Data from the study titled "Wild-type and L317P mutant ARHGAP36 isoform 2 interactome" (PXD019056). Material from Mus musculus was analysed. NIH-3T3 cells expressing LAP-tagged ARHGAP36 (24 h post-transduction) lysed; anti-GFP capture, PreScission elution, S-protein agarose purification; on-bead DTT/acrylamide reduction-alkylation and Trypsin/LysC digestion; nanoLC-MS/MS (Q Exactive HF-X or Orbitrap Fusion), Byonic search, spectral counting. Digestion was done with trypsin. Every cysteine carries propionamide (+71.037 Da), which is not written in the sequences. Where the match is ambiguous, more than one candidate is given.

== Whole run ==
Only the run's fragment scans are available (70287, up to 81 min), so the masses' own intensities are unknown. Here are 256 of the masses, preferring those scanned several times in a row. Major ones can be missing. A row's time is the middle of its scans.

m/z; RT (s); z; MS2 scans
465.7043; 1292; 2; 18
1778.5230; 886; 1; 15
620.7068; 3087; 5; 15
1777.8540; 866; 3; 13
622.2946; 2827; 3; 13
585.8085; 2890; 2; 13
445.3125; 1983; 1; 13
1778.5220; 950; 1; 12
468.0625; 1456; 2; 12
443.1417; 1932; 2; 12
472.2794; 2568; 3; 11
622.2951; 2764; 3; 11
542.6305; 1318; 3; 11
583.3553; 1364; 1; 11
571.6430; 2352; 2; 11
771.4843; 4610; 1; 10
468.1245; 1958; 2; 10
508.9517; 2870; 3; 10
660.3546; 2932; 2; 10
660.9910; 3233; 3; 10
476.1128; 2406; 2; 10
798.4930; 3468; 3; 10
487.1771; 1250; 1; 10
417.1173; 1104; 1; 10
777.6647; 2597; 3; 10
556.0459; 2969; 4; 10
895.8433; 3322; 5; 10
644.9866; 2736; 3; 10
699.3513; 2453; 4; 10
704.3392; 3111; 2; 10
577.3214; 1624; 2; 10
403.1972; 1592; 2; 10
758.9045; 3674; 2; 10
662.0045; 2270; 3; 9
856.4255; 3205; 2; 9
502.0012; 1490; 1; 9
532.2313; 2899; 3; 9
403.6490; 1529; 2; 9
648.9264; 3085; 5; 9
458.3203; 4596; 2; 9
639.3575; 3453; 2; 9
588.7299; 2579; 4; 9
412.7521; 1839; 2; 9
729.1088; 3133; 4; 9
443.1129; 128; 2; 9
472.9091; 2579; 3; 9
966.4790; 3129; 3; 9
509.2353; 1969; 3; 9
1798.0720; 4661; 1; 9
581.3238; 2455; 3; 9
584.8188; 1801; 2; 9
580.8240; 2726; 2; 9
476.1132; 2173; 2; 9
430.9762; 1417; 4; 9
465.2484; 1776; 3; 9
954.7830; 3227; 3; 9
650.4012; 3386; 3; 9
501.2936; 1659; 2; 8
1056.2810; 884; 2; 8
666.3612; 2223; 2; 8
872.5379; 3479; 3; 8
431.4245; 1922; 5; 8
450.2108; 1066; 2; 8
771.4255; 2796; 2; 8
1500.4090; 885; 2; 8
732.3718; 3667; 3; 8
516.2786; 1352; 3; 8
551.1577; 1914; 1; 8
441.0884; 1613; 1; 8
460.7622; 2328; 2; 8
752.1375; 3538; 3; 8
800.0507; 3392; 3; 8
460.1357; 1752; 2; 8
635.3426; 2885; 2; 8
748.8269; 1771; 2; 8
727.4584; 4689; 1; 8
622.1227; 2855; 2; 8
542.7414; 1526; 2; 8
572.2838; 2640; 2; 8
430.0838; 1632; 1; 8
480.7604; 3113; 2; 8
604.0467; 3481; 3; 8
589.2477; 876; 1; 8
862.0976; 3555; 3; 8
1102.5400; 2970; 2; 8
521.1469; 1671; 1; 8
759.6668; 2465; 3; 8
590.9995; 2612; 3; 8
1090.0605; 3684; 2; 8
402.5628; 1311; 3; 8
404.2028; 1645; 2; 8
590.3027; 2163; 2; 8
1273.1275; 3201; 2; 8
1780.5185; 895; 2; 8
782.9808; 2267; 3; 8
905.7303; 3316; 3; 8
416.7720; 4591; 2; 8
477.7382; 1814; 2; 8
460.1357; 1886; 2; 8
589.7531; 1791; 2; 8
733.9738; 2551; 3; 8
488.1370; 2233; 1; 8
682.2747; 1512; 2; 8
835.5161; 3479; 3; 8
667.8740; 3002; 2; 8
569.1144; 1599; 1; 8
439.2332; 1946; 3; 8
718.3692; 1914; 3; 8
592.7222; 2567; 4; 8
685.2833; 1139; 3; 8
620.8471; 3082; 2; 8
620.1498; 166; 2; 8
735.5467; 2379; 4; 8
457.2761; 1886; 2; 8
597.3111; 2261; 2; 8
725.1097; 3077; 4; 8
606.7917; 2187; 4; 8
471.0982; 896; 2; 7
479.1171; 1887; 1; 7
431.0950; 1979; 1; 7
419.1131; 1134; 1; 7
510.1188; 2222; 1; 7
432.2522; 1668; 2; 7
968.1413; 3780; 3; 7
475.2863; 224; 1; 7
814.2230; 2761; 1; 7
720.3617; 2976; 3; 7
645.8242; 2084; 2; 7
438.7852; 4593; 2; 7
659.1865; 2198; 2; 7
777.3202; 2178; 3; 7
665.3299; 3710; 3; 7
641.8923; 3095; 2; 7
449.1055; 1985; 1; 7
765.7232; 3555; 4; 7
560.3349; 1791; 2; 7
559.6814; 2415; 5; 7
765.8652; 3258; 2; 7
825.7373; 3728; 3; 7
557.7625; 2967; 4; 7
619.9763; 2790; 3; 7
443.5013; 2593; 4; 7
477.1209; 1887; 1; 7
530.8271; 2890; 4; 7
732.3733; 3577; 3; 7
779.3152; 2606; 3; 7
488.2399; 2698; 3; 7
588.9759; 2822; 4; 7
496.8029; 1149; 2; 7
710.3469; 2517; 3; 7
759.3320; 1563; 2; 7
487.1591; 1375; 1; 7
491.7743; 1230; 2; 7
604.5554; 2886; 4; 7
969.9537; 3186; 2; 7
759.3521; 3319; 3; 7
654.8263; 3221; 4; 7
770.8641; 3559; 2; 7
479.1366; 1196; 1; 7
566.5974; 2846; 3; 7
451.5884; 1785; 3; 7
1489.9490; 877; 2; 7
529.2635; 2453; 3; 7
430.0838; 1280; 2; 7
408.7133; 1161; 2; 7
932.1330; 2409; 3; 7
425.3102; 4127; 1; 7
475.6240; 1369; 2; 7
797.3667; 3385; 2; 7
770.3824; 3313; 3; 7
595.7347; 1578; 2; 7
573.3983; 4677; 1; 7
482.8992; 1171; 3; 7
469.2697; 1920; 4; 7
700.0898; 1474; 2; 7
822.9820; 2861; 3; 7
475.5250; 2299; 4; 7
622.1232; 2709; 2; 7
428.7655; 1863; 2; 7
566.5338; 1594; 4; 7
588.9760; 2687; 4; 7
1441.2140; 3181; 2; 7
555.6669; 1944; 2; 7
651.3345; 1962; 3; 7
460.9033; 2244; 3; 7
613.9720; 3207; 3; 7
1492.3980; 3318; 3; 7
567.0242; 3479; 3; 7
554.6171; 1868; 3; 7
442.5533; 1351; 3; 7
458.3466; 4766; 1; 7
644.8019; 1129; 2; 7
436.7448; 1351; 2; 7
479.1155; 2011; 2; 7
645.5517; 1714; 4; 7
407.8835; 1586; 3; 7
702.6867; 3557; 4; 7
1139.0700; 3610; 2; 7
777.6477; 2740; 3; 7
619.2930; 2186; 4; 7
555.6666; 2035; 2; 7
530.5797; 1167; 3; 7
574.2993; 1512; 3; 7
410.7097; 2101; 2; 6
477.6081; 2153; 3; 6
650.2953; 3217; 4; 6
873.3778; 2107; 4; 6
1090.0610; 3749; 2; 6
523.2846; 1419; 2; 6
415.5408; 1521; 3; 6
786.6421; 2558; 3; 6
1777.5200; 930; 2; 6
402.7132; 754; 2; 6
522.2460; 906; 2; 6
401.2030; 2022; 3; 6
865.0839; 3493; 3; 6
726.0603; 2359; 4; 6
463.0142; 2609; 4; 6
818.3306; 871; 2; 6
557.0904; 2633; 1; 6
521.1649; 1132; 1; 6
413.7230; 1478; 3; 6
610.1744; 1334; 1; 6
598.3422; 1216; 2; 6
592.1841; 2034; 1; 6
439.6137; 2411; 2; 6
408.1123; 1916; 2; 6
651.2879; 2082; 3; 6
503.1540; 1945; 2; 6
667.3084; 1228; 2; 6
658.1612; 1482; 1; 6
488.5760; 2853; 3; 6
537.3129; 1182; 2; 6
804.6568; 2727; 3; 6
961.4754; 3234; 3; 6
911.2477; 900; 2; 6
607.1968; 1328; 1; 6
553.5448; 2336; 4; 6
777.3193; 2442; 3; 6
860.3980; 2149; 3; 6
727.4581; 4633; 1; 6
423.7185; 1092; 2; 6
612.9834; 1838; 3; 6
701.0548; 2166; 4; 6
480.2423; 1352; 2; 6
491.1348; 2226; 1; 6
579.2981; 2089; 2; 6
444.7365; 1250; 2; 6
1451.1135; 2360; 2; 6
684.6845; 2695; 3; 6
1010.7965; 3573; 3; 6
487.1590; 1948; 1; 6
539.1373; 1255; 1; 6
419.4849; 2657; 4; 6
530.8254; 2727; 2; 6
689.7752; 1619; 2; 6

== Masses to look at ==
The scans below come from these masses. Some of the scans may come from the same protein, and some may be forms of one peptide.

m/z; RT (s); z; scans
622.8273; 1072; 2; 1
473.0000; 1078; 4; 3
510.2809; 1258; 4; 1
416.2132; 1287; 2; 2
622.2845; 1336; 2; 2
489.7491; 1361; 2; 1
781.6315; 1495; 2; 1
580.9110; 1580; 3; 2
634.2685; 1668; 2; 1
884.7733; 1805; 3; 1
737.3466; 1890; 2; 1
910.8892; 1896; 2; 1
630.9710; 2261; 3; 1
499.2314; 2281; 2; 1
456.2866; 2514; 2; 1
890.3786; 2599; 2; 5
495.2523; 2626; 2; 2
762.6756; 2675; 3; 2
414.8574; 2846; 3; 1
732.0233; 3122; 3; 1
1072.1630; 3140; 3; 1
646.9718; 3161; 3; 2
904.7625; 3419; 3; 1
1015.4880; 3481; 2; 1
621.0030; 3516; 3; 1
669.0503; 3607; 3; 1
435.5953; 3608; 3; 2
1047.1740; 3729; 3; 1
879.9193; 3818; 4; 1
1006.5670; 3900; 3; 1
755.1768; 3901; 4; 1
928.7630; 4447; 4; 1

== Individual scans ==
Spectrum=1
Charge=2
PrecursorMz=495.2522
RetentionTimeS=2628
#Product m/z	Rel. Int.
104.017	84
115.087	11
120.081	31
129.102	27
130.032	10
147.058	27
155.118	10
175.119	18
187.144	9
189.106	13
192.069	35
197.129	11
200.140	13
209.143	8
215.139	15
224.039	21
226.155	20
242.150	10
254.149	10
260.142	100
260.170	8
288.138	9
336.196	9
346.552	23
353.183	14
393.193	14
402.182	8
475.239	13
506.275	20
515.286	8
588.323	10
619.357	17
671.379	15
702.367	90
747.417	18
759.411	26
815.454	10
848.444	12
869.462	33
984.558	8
Ranking:
* CININWR, probability 99%
From: Prolow-density lipoprotein receptor-related protein 1 (Lrp1, Q91ZX7)
Peak labels: {"a1": 147.058, "y1": 175.119, "a2": 260.142, "b2": 288.138, "b3": 402.182, "y3": 475.239, "y4": 588.323, "y5": 702.367, "y6": 815.454}

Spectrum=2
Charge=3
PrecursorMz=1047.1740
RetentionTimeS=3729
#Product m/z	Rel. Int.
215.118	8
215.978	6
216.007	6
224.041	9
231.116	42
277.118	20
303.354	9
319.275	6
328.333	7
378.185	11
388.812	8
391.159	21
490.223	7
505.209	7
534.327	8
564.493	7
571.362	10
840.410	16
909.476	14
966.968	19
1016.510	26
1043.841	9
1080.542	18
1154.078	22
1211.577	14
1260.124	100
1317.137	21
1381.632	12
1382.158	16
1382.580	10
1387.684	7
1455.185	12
Ranking:
* VMFENPDFQVDEESEEFRLLNPLVSR, probability 90%
From: Nucleolar protein 10 (Nol10, Q5RJG1)
Peak labels: {"b2": 231.116, "internal FE": 277.118, "b3": 378.185, "internal FEN": 391.159, "internal DFQV": 490.223, "y9²⁺": 534.327, "y5": 571.362, "y15²⁺": 909.476, "y16²⁺": 966.968, "y17²⁺": 1016.510, "y18²⁺": 1080.542, "y19²⁺": 1154.078, "y20²⁺": 1211.577, "y21²⁺": 1260.124, "y22²⁺": 1317.137, "b23-NH3²⁺": 1381.632, "y24²⁺": 1455.185}

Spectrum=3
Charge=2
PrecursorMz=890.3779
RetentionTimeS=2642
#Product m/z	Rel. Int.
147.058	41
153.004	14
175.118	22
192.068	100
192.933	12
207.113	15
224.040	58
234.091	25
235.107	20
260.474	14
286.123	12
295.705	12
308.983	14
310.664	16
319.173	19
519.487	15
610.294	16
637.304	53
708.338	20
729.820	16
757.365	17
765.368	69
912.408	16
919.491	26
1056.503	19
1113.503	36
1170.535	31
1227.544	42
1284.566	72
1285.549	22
Ranking:
* FSSCGGGGGSFGAGGGFGSR, probability 99%
From: Keratin, type II cytoskeletal 1 (KRT1, P04264, Homo sapiens) (or a close relative), a common contaminant
Peak labels: {"y1": 175.118, "a2": 207.113, "b2": 235.107, "y3": 319.173, "y7": 637.304, "y8": 708.338, "y17²⁺": 729.820, "y9": 765.368, "y12": 1056.503, "y13": 1113.503, "y14": 1170.535, "y15": 1227.544, "y16": 1284.566}

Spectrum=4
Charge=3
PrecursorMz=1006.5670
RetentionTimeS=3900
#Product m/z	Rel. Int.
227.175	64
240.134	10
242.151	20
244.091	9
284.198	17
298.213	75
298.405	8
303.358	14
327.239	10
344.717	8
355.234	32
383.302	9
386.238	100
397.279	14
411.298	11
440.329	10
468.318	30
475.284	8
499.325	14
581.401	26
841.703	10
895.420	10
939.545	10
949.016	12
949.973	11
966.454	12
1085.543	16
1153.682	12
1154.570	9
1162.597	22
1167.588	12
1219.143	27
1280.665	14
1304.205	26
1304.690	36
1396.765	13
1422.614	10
Ranking:
* ILAIGLINEALDEGDAQKTLQALQIPAAK, probability 90%
From: Ras GTPase-activating-like protein IQGAP1 (Iqgap1, Q9JKF1)
Peak labels: {"b2": 227.175, "internal PAA": 240.134, "internal LQ": 242.151, "internal NE": 244.091, "internal IGL": 284.198, "b3": 298.213, "internal LQI": 355.234, "a4": 383.302, "y4": 386.238, "internal IGLI": 397.279, "b4": 411.298, "b5": 468.318, "y5": 499.325, "b6": 581.401, "y9": 939.545, "y18²⁺": 949.016, "y11": 1153.682, "y22²⁺": 1162.597, "y23²⁺": 1219.143, "y25²⁺": 1304.205}

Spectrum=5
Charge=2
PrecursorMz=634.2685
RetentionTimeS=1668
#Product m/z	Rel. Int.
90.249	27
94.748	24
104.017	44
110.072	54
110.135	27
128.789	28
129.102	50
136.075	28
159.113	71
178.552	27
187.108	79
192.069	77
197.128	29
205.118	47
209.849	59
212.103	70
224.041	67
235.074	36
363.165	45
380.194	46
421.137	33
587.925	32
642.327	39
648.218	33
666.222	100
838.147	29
Ranking:
* M[Oxidation]SGECAPNVSVS, probability 80%
From: Keratin, type II cytoskeletal 1 (KRT1, P04264, Homo sapiens) (or a close relative), a common contaminant, if the peptide is right
Peak labels: {"y2-H2O": 187.108, "y2": 205.118, "b2": 235.074, "b4": 421.137, "b6-H2O": 648.218, "b6": 666.222}

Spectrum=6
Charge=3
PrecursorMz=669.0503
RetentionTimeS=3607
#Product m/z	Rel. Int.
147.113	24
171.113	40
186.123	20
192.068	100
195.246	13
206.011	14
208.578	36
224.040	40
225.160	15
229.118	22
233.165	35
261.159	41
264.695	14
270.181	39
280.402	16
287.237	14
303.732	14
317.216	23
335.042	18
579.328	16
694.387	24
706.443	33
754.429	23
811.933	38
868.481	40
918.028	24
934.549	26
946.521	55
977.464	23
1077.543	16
Ranking:
* IGVLDEGKMKLDYILGLK, probability 99%
From: Small ribosomal subunit protein uS4 (Rps9, Q6ZWN5)
Peak labels: {"y1": 147.113, "b2": 171.113, "internal GK": 186.123, "internal LD": 229.118, "b3": 270.181, "y3": 317.216, "y6": 706.443, "y13²⁺": 754.429, "y14²⁺": 811.933, "y15²⁺": 868.481, "y16²⁺": 918.028, "y8": 934.549, "y17²⁺": 946.521}

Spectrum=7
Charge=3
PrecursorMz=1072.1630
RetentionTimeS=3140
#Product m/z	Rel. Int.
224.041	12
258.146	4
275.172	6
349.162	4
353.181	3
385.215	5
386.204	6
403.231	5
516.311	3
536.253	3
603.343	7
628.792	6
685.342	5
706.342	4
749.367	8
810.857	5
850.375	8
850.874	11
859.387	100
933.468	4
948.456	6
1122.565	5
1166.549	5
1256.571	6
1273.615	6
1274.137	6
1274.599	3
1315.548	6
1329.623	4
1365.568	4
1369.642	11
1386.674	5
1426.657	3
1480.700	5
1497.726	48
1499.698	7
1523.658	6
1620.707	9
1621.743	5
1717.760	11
Ranking:
* APYTLDTLHEDLQPPGTNCESEESIQQK, probability 90%
From: Ribosomal biogenesis protein LAS1L (Las1l, A2BE28)
Peak labels: {"y2-NH3": 258.146, "y2": 275.172, "internal PPGT": 353.181, "y3-H2O": 385.215, "y3-NH3": 386.204, "y3": 403.231, "y4": 516.311, "y5": 603.343, "b11²⁺": 628.792, "b12²⁺": 685.342, "b13²⁺": 749.367, "y14²⁺": 810.857, "y15-H2O²⁺": 850.375, "y15-NH3²⁺": 850.874, "y15²⁺": 859.387, "y8": 948.456, "b11": 1256.571, "y11": 1365.568, "b12": 1369.642, "b13-NH3": 1480.700, "b13": 1497.726, "y13": 1523.658, "y14": 1620.707, "y15": 1717.760}

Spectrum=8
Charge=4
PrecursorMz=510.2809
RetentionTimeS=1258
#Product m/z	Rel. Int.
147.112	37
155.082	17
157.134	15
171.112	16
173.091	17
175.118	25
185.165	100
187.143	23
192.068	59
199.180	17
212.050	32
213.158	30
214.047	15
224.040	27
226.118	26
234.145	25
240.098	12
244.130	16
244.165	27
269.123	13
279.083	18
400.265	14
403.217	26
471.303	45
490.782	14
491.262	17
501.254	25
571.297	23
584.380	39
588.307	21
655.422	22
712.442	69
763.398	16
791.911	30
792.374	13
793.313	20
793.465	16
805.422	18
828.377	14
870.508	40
Ranking:
* VIDKGPGGGSTAQGTGALARPK, probability 99%
From: Chromobox protein homolog 6 (Cbx6, Q9DBY5)
Peak labels: {"y1": 147.112, "internal GP": 155.082, "internal TA": 173.091, "a2": 185.165, "b2": 213.158, "internal DK": 244.130, "y2": 244.165, "internal GPGG": 269.123, "y3": 400.265, "y4": 471.303, "y10-H2O²⁺": 490.782, "y5": 584.380, "y6": 655.422, "y7": 712.442, "y17²⁺": 763.398, "y18²⁺": 791.911, "y9": 870.508}

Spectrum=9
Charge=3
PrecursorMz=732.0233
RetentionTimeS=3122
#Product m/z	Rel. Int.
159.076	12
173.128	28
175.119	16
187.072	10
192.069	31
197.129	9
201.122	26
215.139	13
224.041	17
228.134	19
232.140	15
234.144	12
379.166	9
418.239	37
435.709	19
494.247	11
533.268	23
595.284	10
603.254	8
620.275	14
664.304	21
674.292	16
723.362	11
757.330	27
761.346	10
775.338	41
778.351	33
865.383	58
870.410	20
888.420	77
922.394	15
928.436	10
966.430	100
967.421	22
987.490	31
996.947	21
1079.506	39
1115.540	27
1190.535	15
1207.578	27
Ranking:
* KACNDATLVQITSNMDSVGR, probability 99%
From: Guanine nucleotide-binding protein subunit beta-4 (Gnb4, P29387)
Peak labels: {"internal DA-CO": 159.076, "y1": 175.119, "internal DA": 187.072, "internal TL-H2O": 197.129, "internal TL": 215.139, "internal VQ": 228.134, "y2": 232.140, "b7-H2O²⁺": 379.166, "y4": 418.239, "b8-H2O²⁺": 435.709, "b9²⁺": 494.247, "y5": 533.268, "y11-H2O²⁺": 595.284, "b5": 603.254, "y6": 664.304, "b6": 674.292, "b7-H2O": 757.330, "b7": 775.338, "y7": 778.351, "y8": 865.383, "b8-H2O": 870.410, "b8": 888.420, "y9": 966.430, "b9": 987.490, "y10": 1079.506, "b10": 1115.540, "y11-NH3": 1190.535, "y11": 1207.578}

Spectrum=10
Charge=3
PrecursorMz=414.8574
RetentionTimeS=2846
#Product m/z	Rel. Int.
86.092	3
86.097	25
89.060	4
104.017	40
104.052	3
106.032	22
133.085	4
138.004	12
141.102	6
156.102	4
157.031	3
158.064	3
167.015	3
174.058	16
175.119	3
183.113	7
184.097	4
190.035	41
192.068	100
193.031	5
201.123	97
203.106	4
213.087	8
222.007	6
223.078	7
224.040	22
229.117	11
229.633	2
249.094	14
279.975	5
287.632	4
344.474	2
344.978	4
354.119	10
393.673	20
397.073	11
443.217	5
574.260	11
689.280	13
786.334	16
Ranking:
* DLDLPDMHMR, probability 99%
From: Polyhomeotic-like protein 2 (Phc2, Q9QWH1)
Peak labels: {"Imm-L/I": 86.097, "Imm-M": 104.052, "y1": 175.119, "a2": 201.123, "b2": 229.117, "y4²⁺": 287.632, "y6²⁺": 393.673, "y3": 443.217, "y4": 574.260, "y5": 689.280, "y6": 786.334}

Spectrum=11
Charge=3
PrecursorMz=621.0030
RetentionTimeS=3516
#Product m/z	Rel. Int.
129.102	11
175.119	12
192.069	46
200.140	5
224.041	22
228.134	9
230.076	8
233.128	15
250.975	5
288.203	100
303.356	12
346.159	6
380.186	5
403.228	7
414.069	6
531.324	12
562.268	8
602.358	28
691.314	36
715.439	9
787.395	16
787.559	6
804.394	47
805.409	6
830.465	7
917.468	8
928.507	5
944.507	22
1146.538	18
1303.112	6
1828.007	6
Ranking:
* NRYQELINDIAKDIR, probability 99%
From: Ras GTPase-activating-like protein IQGAP1 (Iqgap1, Q9JKF1)
Peak labels: {"y1": 175.119, "internal AK": 200.140, "internal IN": 228.134, "internal ND": 230.076, "y2": 288.203, "b5²⁺": 346.159, "y3": 403.228, "y4": 531.324, "b4": 562.268, "y5": 602.358, "b5": 691.314, "y6": 715.439, "b13²⁺": 787.395, "b6": 804.394, "y7": 830.465, "b7": 917.468, "y8": 944.507, "b9": 1146.538}

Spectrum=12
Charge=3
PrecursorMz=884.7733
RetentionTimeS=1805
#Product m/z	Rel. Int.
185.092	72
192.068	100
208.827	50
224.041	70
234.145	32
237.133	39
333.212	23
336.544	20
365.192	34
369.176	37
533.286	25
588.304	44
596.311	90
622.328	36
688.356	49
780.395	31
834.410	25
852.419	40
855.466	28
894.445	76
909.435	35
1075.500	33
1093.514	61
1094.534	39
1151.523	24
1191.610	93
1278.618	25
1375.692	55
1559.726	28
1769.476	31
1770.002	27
Ranking:
* VHQSVATEGPSPSPSPSLSSTQSAVSK, probability 90%
From: NADH dehydrogenase [ubiquinone] iron-sulfur protein 7, mitochondrial (Ndufs7, Q9DC70)
Peak labels: {"internal PS": 185.092, "y2": 234.145, "b2": 237.133, "y3": 333.212, "b3": 365.192, "internal PSPS": 369.176, "b5-H2O": 533.286, "y12²⁺": 596.311, "b6": 622.328, "y14²⁺": 688.356, "y16²⁺": 780.395, "b8-H2O": 834.410, "b8": 852.419, "y9": 894.445, "b9": 909.435, "b11-H2O": 1075.500, "b11": 1093.514, "y12": 1191.610, "y14": 1375.692}

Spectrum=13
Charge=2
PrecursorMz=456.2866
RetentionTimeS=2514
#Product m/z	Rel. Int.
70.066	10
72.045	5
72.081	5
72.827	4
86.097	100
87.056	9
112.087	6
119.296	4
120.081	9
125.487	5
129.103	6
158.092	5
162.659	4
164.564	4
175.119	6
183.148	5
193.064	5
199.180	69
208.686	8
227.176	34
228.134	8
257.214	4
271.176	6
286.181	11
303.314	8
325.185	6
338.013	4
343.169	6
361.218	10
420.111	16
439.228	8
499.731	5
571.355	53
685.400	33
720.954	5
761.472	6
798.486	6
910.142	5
Ranking:
* LLNPLVSR, probability 98%
From: Nucleolar protein 10 (Nol10, Q5RJG1)
Peak labels: {"Imm-P": 70.066, "Imm-V": 72.081, "Imm-L/I": 86.097, "Imm-N": 87.056, "Imm-R-NH3": 112.087, "y1-NH3": 158.092, "y1": 175.119, "a2": 199.180, "b2": 227.176, "internal LN": 228.134, "y5²⁺": 286.181, "internal LNP": 325.185, "y3": 361.218, "y5": 571.355, "y6": 685.400, "y7": 798.486}

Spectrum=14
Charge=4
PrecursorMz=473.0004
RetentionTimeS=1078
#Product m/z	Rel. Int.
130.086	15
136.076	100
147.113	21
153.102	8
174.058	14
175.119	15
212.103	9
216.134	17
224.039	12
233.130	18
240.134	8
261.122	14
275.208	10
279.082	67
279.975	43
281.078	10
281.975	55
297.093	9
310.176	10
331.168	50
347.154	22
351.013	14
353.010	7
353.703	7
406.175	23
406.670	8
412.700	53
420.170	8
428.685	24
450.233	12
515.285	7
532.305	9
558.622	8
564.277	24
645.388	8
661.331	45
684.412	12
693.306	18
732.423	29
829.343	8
Ranking:
* SKPMKEDNNLSLQEKK, probability 90%
From: Ras GTPase-activating-like protein IQGAP1 (Iqgap1, Q9JKF1)
Peak labels: {"y1-NH3": 130.086, "y1": 147.113, "b2": 216.134, "y2": 275.208, "y4-NH3": 515.285, "y4": 532.305, "y14³⁺": 558.622, "y5": 645.388, "y6": 732.423}

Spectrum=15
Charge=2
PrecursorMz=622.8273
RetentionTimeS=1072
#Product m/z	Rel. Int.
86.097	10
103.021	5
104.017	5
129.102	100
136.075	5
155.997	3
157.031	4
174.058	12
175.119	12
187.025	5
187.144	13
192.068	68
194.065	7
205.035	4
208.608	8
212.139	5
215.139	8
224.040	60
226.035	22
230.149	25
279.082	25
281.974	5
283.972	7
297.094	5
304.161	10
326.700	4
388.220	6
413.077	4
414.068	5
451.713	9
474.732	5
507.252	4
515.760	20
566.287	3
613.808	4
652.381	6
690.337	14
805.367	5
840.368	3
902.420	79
Ranking:
* ITKPDGTVEER, probability 99%
From: HCLS1-associated protein X-1 (Hax1, O35387)
Peak labels: {"Imm-L/I": 86.097, "y1": 175.119, "a2": 187.144, "b2": 215.139, "y2": 304.161, "y8²⁺": 451.713, "y9-NH3²⁺": 507.252, "y9²⁺": 515.760, "y10²⁺": 566.287, "y6": 690.337, "y7": 805.367, "y8": 902.420}

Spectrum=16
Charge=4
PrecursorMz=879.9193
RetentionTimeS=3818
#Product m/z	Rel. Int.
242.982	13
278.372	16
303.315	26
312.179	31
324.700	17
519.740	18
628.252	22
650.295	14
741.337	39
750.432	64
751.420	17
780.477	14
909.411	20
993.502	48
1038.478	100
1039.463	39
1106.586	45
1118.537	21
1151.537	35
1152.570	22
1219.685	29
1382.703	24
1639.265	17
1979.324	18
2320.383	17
Ranking:
* LPGQTEDPAELMLDNYDTMYLLDQPVIEHR, probability 90%
From: Ribosomal biogenesis protein LAS1L (Las1l, A2BE28)
Peak labels: {"y2": 312.179, "internal PGQTED": 628.252, "b7": 741.337, "y6": 750.432, "y8": 993.502, "b10": 1038.478, "y9": 1106.586, "b11": 1151.537, "y10": 1219.685}

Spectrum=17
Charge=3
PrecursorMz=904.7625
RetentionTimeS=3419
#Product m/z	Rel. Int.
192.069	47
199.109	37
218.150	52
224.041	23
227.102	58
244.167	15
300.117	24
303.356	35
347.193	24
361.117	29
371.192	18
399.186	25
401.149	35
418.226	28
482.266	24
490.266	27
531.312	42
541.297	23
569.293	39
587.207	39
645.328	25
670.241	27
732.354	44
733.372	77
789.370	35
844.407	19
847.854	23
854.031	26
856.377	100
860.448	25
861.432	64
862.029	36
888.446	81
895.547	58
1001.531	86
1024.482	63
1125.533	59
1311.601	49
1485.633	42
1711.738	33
Ranking:
* SPDVGLYGVIPECGETYQSDLAEAK, probability 99%
From: Ras GTPase-activating-like protein IQGAP1 (Iqgap1, Q9JKF1)
Peak labels: {"internal PE-CO": 199.109, "y2": 218.150, "internal PE": 227.102, "b3": 300.117, "y3": 347.193, "internal ECG": 361.117, "a4": 371.192, "b4": 399.186, "internal PEC": 401.149, "y4": 418.226, "y5": 531.312, "a6": 541.297, "b6": 569.293, "internal PECGE": 587.207, "b7": 732.354, "y7": 733.372, "b8": 789.370, "y8-NH3": 844.407, "y15-NH3²⁺": 847.854, "y15²⁺": 856.377, "a9": 860.448, "y8": 861.432, "b9": 888.446, "b10": 1001.531, "y9": 1024.482, "y10": 1125.533, "y12": 1311.601, "y13": 1485.633, "y15": 1711.738}

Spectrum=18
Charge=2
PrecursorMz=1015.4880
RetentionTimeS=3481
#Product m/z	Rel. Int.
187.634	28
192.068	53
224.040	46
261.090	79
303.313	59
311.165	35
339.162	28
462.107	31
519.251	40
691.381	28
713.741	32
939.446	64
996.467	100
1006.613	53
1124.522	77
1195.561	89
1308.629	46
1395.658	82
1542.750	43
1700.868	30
Ranking:
* MEVGAFSLAQGSSVFENTR, probability 90%
From: Ribosomal biogenesis protein LAS1L (Las1l, A2BE28)
Peak labels: {"b2": 261.090, "y4": 519.251, "y8": 939.446, "y9": 996.467, "y10": 1124.522, "y11": 1195.561, "y12": 1308.629, "y13": 1395.658, "y14": 1542.750}

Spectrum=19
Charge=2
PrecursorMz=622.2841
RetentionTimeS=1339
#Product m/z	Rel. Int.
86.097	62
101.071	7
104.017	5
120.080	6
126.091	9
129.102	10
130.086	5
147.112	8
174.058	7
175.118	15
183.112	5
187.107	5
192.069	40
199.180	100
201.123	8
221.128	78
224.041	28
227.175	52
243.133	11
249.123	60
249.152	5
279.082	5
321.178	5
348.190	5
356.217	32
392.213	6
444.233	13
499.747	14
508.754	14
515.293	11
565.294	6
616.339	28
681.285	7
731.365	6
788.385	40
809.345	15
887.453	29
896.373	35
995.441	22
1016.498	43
Ranking:
* TFVSGACDASSK, probability 99%
From: Guanine nucleotide-binding protein subunit beta-4 (Gnb4, P29387)
Peak labels: {"Imm-F": 120.080, "y1-H2O": 129.102, "y1-NH3": 130.086, "y1": 147.112, "a2": 221.128, "b2": 249.123, "y3": 321.178, "b3": 348.190, "y4": 392.213, "y6": 681.285, "y8": 809.345, "y9": 896.373, "y10": 995.441}

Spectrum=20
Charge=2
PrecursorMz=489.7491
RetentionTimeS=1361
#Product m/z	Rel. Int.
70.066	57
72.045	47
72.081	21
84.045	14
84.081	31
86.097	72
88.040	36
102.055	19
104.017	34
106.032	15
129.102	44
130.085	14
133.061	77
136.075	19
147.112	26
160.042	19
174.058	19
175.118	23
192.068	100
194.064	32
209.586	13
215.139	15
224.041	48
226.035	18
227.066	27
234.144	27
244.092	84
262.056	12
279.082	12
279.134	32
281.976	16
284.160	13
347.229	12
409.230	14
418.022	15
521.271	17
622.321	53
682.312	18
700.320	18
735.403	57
Ranking:
* DQITCISK, probability 99%
From: Prolow-density lipoprotein receptor-related protein 1 (Lrp1, Q91ZX7)
Peak labels: {"Imm-Q-NH3": 84.045, "Imm-K-NH3": 84.081, "Imm-L/I": 86.097, "a1": 88.040, "y1-H2O": 129.102, "y1-NH3": 130.085, "y1": 147.112, "b2-NH3": 227.066, "y2": 234.144, "b2": 244.092, "y3": 347.229, "y4": 521.271, "y5": 622.321, "y6": 735.403}

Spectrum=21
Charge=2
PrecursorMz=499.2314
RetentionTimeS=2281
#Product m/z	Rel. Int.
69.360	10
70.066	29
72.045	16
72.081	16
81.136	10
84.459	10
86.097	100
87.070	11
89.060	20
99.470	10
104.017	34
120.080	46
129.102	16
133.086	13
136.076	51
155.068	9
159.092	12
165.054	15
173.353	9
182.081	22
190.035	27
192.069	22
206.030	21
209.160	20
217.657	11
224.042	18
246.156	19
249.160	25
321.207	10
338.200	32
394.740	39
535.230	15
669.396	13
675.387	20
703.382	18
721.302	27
Ranking:
* LYWCDAR, probability 95%
From: Prolow-density lipoprotein receptor-related protein 1 (Lrp1, Q91ZX7) (or a close relative)
Peak labels: {"Imm-L/I": 86.097, "Imm-Y": 136.076, "Imm-W": 159.092, "y2": 246.156, "a2": 249.160, "y4": 535.230, "y5": 721.302}

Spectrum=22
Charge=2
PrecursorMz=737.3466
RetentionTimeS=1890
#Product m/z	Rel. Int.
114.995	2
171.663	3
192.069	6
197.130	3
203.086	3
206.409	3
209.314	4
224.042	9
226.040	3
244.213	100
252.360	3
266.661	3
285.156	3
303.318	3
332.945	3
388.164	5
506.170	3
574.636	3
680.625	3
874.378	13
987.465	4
Ranking:
* AMGQVLPDEEQEK, probability 90%
From: Ribosomal biogenesis protein LAS1L (Las1l, A2BE28)
Peak labels: {"b2": 203.086, "b4": 388.164, "y7": 874.378, "y8": 987.465}

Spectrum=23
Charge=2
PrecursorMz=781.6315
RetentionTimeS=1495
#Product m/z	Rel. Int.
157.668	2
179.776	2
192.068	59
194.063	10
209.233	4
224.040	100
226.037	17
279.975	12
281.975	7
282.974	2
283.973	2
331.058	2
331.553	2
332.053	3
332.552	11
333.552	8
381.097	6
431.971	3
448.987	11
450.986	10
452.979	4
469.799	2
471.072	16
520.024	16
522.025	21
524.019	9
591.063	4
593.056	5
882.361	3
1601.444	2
Ranking: unidentified

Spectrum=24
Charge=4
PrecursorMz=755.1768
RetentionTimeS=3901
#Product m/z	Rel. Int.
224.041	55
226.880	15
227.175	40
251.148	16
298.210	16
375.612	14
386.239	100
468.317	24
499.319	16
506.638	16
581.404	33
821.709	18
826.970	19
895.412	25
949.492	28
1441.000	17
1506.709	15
The same neutral mass as scan 4, in a different charge state and at about the same time. The peaks in common include scan 4's b2, b3, b5, b6, y4 and y5.
Ranking:
* ILAIGLINEALDEGDAQKTLQALQIPAAK, probability 90%
From: Ras GTPase-activating-like protein IQGAP1 (Iqgap1, Q9JKF1)
Peak labels: {"b2": 227.175, "b3": 298.210, "y4": 386.239, "b5": 468.317, "y5": 499.319, "b6": 581.404, "y16²⁺": 826.970}

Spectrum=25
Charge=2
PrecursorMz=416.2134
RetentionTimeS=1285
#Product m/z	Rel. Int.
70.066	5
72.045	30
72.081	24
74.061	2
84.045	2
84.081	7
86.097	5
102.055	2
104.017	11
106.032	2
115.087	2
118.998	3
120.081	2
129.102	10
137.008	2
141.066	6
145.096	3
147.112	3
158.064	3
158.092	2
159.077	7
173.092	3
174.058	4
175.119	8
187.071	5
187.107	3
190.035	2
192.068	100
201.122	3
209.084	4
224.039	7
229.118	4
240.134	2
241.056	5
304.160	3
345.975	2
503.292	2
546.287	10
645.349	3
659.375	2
Ranking:
* ADVELER, probability 98%
From: Rapamycin-insensitive companion of mTOR (Rictor, Q6QI06)
Peak labels: {"Imm-V": 72.081, "Imm-E-H2O": 84.045, "Imm-L/I": 86.097, "Imm-E": 102.055, "y1-NH3": 158.092, "a2": 159.077, "y1": 175.119, "b2": 187.071, "y2": 304.160, "y4": 546.287, "y5": 645.349}

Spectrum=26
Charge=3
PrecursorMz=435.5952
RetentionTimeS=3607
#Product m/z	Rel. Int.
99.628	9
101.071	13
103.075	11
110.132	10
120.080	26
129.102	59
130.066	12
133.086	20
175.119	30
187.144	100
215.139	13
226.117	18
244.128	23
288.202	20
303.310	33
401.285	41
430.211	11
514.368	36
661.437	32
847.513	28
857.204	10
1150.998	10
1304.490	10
Ranking: none found

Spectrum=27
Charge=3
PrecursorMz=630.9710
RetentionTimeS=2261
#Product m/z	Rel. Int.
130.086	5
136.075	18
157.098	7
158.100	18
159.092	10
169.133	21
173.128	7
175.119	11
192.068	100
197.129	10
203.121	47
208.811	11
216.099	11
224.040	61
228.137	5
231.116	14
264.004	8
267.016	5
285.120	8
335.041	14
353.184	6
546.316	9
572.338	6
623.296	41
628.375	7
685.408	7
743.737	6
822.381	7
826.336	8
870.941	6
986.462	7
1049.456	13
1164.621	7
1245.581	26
Ranking:
* MVQSSIPVSGEDDKWGR, probability 90%
From: Girdin (Ccdc88a, Q5SNZ0)
Peak labels: {"Imm-W": 159.092, "y1": 175.119, "a2": 203.121, "b2": 231.116, "y4": 546.316, "y11²⁺": 623.296, "y15-NH3²⁺": 822.381, "y9": 1049.456, "y11": 1245.581}

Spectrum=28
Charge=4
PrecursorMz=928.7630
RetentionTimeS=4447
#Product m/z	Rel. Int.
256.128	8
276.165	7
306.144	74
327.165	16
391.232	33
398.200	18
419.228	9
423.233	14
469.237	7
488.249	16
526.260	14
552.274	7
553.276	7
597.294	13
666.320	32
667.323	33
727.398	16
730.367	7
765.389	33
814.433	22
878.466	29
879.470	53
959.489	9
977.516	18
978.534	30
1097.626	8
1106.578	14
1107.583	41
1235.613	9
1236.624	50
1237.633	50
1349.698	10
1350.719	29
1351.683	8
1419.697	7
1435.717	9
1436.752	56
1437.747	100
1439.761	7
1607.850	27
Ranking:
* [Acetyl]-AAAAAAGAASGLPGPVAQGLKEALVDTLTGILSPVQEVR, probability 60%
From: Importin-9 (Ipo9, Q91YE6), if the peptide is right
Peak labels: {"b3": 256.128, "b4": 327.165, "b5": 398.200, "b6": 469.237, "b7": 526.260, "b8": 597.294, "y6": 727.398, "y7": 814.433, "b21-NH3²⁺": 878.466, "y10": 1097.626}

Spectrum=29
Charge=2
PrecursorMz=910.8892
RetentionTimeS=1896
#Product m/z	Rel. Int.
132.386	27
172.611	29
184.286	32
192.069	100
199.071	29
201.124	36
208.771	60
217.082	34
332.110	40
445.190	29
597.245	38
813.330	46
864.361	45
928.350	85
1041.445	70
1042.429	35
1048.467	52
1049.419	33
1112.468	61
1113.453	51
Ranking:
* ISEDTYALDSESSM[Oxidation]EK, probability 90%
From: Pescadillo homolog (Pes1, Q9EQ61)
Peak labels: {"b2": 201.124, "b4": 445.190, "y5": 597.245, "y7": 813.330, "y8": 928.350, "y9": 1041.445, "y10-CH4SO": 1048.467, "y10": 1112.468}

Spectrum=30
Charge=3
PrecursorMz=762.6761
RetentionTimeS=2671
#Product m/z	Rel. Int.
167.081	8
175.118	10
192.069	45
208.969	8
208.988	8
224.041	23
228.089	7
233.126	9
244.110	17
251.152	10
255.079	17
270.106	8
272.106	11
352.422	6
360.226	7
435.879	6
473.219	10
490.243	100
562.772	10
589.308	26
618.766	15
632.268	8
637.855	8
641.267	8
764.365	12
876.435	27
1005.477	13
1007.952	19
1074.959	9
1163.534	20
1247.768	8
Ranking:
* CPPNEHSCLGTELCVPMSR, probability 90%
From: Prolow-density lipoprotein receptor-related protein 1 (Lrp1, Q91ZX7)
Peak labels: {"y1": 175.118, "a2": 244.110, "b2": 272.106, "y4-NH3": 473.219, "y4": 490.243, "y5": 589.308, "b11-H2O²⁺": 632.268, "b11²⁺": 641.267, "y7": 876.435, "y8": 1005.477, "y17²⁺": 1007.952, "y10": 1163.534}

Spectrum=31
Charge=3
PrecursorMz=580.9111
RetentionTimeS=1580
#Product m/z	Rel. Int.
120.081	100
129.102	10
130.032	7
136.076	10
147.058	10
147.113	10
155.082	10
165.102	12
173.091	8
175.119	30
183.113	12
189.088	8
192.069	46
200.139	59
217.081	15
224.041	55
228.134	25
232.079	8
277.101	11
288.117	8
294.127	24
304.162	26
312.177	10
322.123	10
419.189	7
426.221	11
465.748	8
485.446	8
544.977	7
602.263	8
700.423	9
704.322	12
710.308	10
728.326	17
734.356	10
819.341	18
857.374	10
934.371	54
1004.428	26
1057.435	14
Ranking:
* FCSEAQFECQNHR, probability 99%
From: Prolow-density lipoprotein receptor-related protein 1 (Lrp1, Q91ZX7)
Peak labels: {"Imm-F": 120.081, "y1": 175.119, "internal SEA": 288.117, "a2": 294.127, "y2": 312.177, "b2": 322.123, "y3": 426.221, "y9²⁺": 602.263, "y11²⁺": 710.308, "y5": 728.326, "y6": 857.374, "y7": 1004.428}

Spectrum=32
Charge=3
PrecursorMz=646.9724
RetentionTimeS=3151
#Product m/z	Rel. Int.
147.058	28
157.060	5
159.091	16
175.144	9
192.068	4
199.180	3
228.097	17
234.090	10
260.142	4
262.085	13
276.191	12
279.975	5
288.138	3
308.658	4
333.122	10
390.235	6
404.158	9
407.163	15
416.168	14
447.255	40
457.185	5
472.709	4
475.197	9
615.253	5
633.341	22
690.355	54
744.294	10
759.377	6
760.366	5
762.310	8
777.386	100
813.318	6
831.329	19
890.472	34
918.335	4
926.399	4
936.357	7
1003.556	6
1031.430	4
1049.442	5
Ranking:
* VSENDFEDLLPNQGFSK, probability 60%
From: Cyclin-G-associated kinase (Gak, Q99KY4), if the peptide is right
Peak labels: {"y7-H2O": 759.377, "y7-NH3": 760.366, "y7": 777.386, "y8": 890.472, "b8": 936.357, "y9": 1003.556, "b9-H2O": 1031.430, "b9": 1049.442}

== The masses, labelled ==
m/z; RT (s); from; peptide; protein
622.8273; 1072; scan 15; ITKPDGTVEER; Hax1
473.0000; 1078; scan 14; SKPMKEDNNLSLQEKK; Iqgap1
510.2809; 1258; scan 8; VIDKGPGGGSTAQGTGALARPK; Cbx6
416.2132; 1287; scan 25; ADVELER; Rictor
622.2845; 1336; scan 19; TFVSGACDASSK; Gnb4
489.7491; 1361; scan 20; DQITCISK; Lrp1
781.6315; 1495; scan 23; unassigned; -
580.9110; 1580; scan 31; FCSEAQFECQNHR; Lrp1
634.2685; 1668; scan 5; M[Oxidation]SGECAPNVSVS (uncertain); KRT1 of Homo sapiens (or a close relative), a contaminant, if the peptide is right
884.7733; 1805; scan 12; VHQSVATEGPSPSPSPSLSSTQSAVSK; Ndufs7
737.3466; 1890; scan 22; AMGQVLPDEEQEK; Las1l
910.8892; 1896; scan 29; ISEDTYALDSESSM[Oxidation]EK; Pes1
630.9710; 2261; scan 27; MVQSSIPVSGEDDKWGR; Ccdc88a
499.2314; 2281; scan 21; LYWCDAR; Lrp1 (or a close relative)
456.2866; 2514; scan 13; LLNPLVSR; Nol10
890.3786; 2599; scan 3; FSSCGGGGGSFGAGGGFGSR; KRT1 of Homo sapiens (or a close relative), a contaminant
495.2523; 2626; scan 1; CININWR; Lrp1
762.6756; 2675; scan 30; CPPNEHSCLGTELCVPMSR; Lrp1
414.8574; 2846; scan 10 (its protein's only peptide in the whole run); DLDLPDMHMR; Phc2 (rests on one peptide)
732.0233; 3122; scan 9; KACNDATLVQITSNMDSVGR; Gnb4
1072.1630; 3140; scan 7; APYTLDTLHEDLQPPGTNCESEESIQQK; Las1l
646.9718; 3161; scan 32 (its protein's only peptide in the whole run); VSENDFEDLLPNQGFSK (uncertain); Gak, if the peptide is right (rests on one peptide)
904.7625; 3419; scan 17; SPDVGLYGVIPECGETYQSDLAEAK; Iqgap1
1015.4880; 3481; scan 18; MEVGAFSLAQGSSVFENTR; Las1l
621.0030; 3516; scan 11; NRYQELINDIAKDIR; Iqgap1
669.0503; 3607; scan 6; IGVLDEGKMKLDYILGLK; Rps9
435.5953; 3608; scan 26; unassigned; -
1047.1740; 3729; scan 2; VMFENPDFQVDEESEEFRLLNPLVSR; Nol10
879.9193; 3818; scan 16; LPGQTEDPAELMLDNYDTMYLLDQPVIEHR; Las1l
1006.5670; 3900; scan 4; ILAIGLINEALDEGDAQKTLQALQIPAAK; Iqgap1
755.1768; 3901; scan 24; ILAIGLINEALDEGDAQKTLQALQIPAAK; Iqgap1
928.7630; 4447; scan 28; [Acetyl]-AAAAAAGAASGLPGPVAQGLKEALVDTLTGILSPVQEVR (uncertain); Ipo9, if the peptide is right

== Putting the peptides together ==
- Scans 1, 20, 21, 30 and 31: 5 peptides of Prolow-density lipoprotein receptor-related protein 1 (Lrp1, Q91ZX7). These scans cover residues 37-44, 73-91, 990-996, 2067-2073 and 2734-2746 of its 4545 residues. 1 of the peptides could also come from a close relative.
- Scans 2 and 13: 2 peptides of Nucleolar protein 10 (Nol10, Q5RJG1). These scans cover residues 487-512 of its 687 residues.
- Scans 4, 11, 14, 17 and 24: 4 peptides of Ras GTPase-activating-like protein IQGAP1 (Iqgap1, Q9JKF1). These scans cover residues 539-567, 648-672, 1441-1456 and 1476-1490 of its 1657 residues.
- Scans 7, 16, 18 and 22: 4 peptides of Ribosomal biogenesis protein LAS1L (Las1l, A2BE28). These scans cover residues 471-483, 514-541, 647-665 and 696-725 of its 776 residues.
- Scans 9 and 19: 2 peptides of Guanine nucleotide-binding protein subunit beta-4 (Gnb4, P29387). These scans cover residues 23-42 and 198-209 of its 340 residues.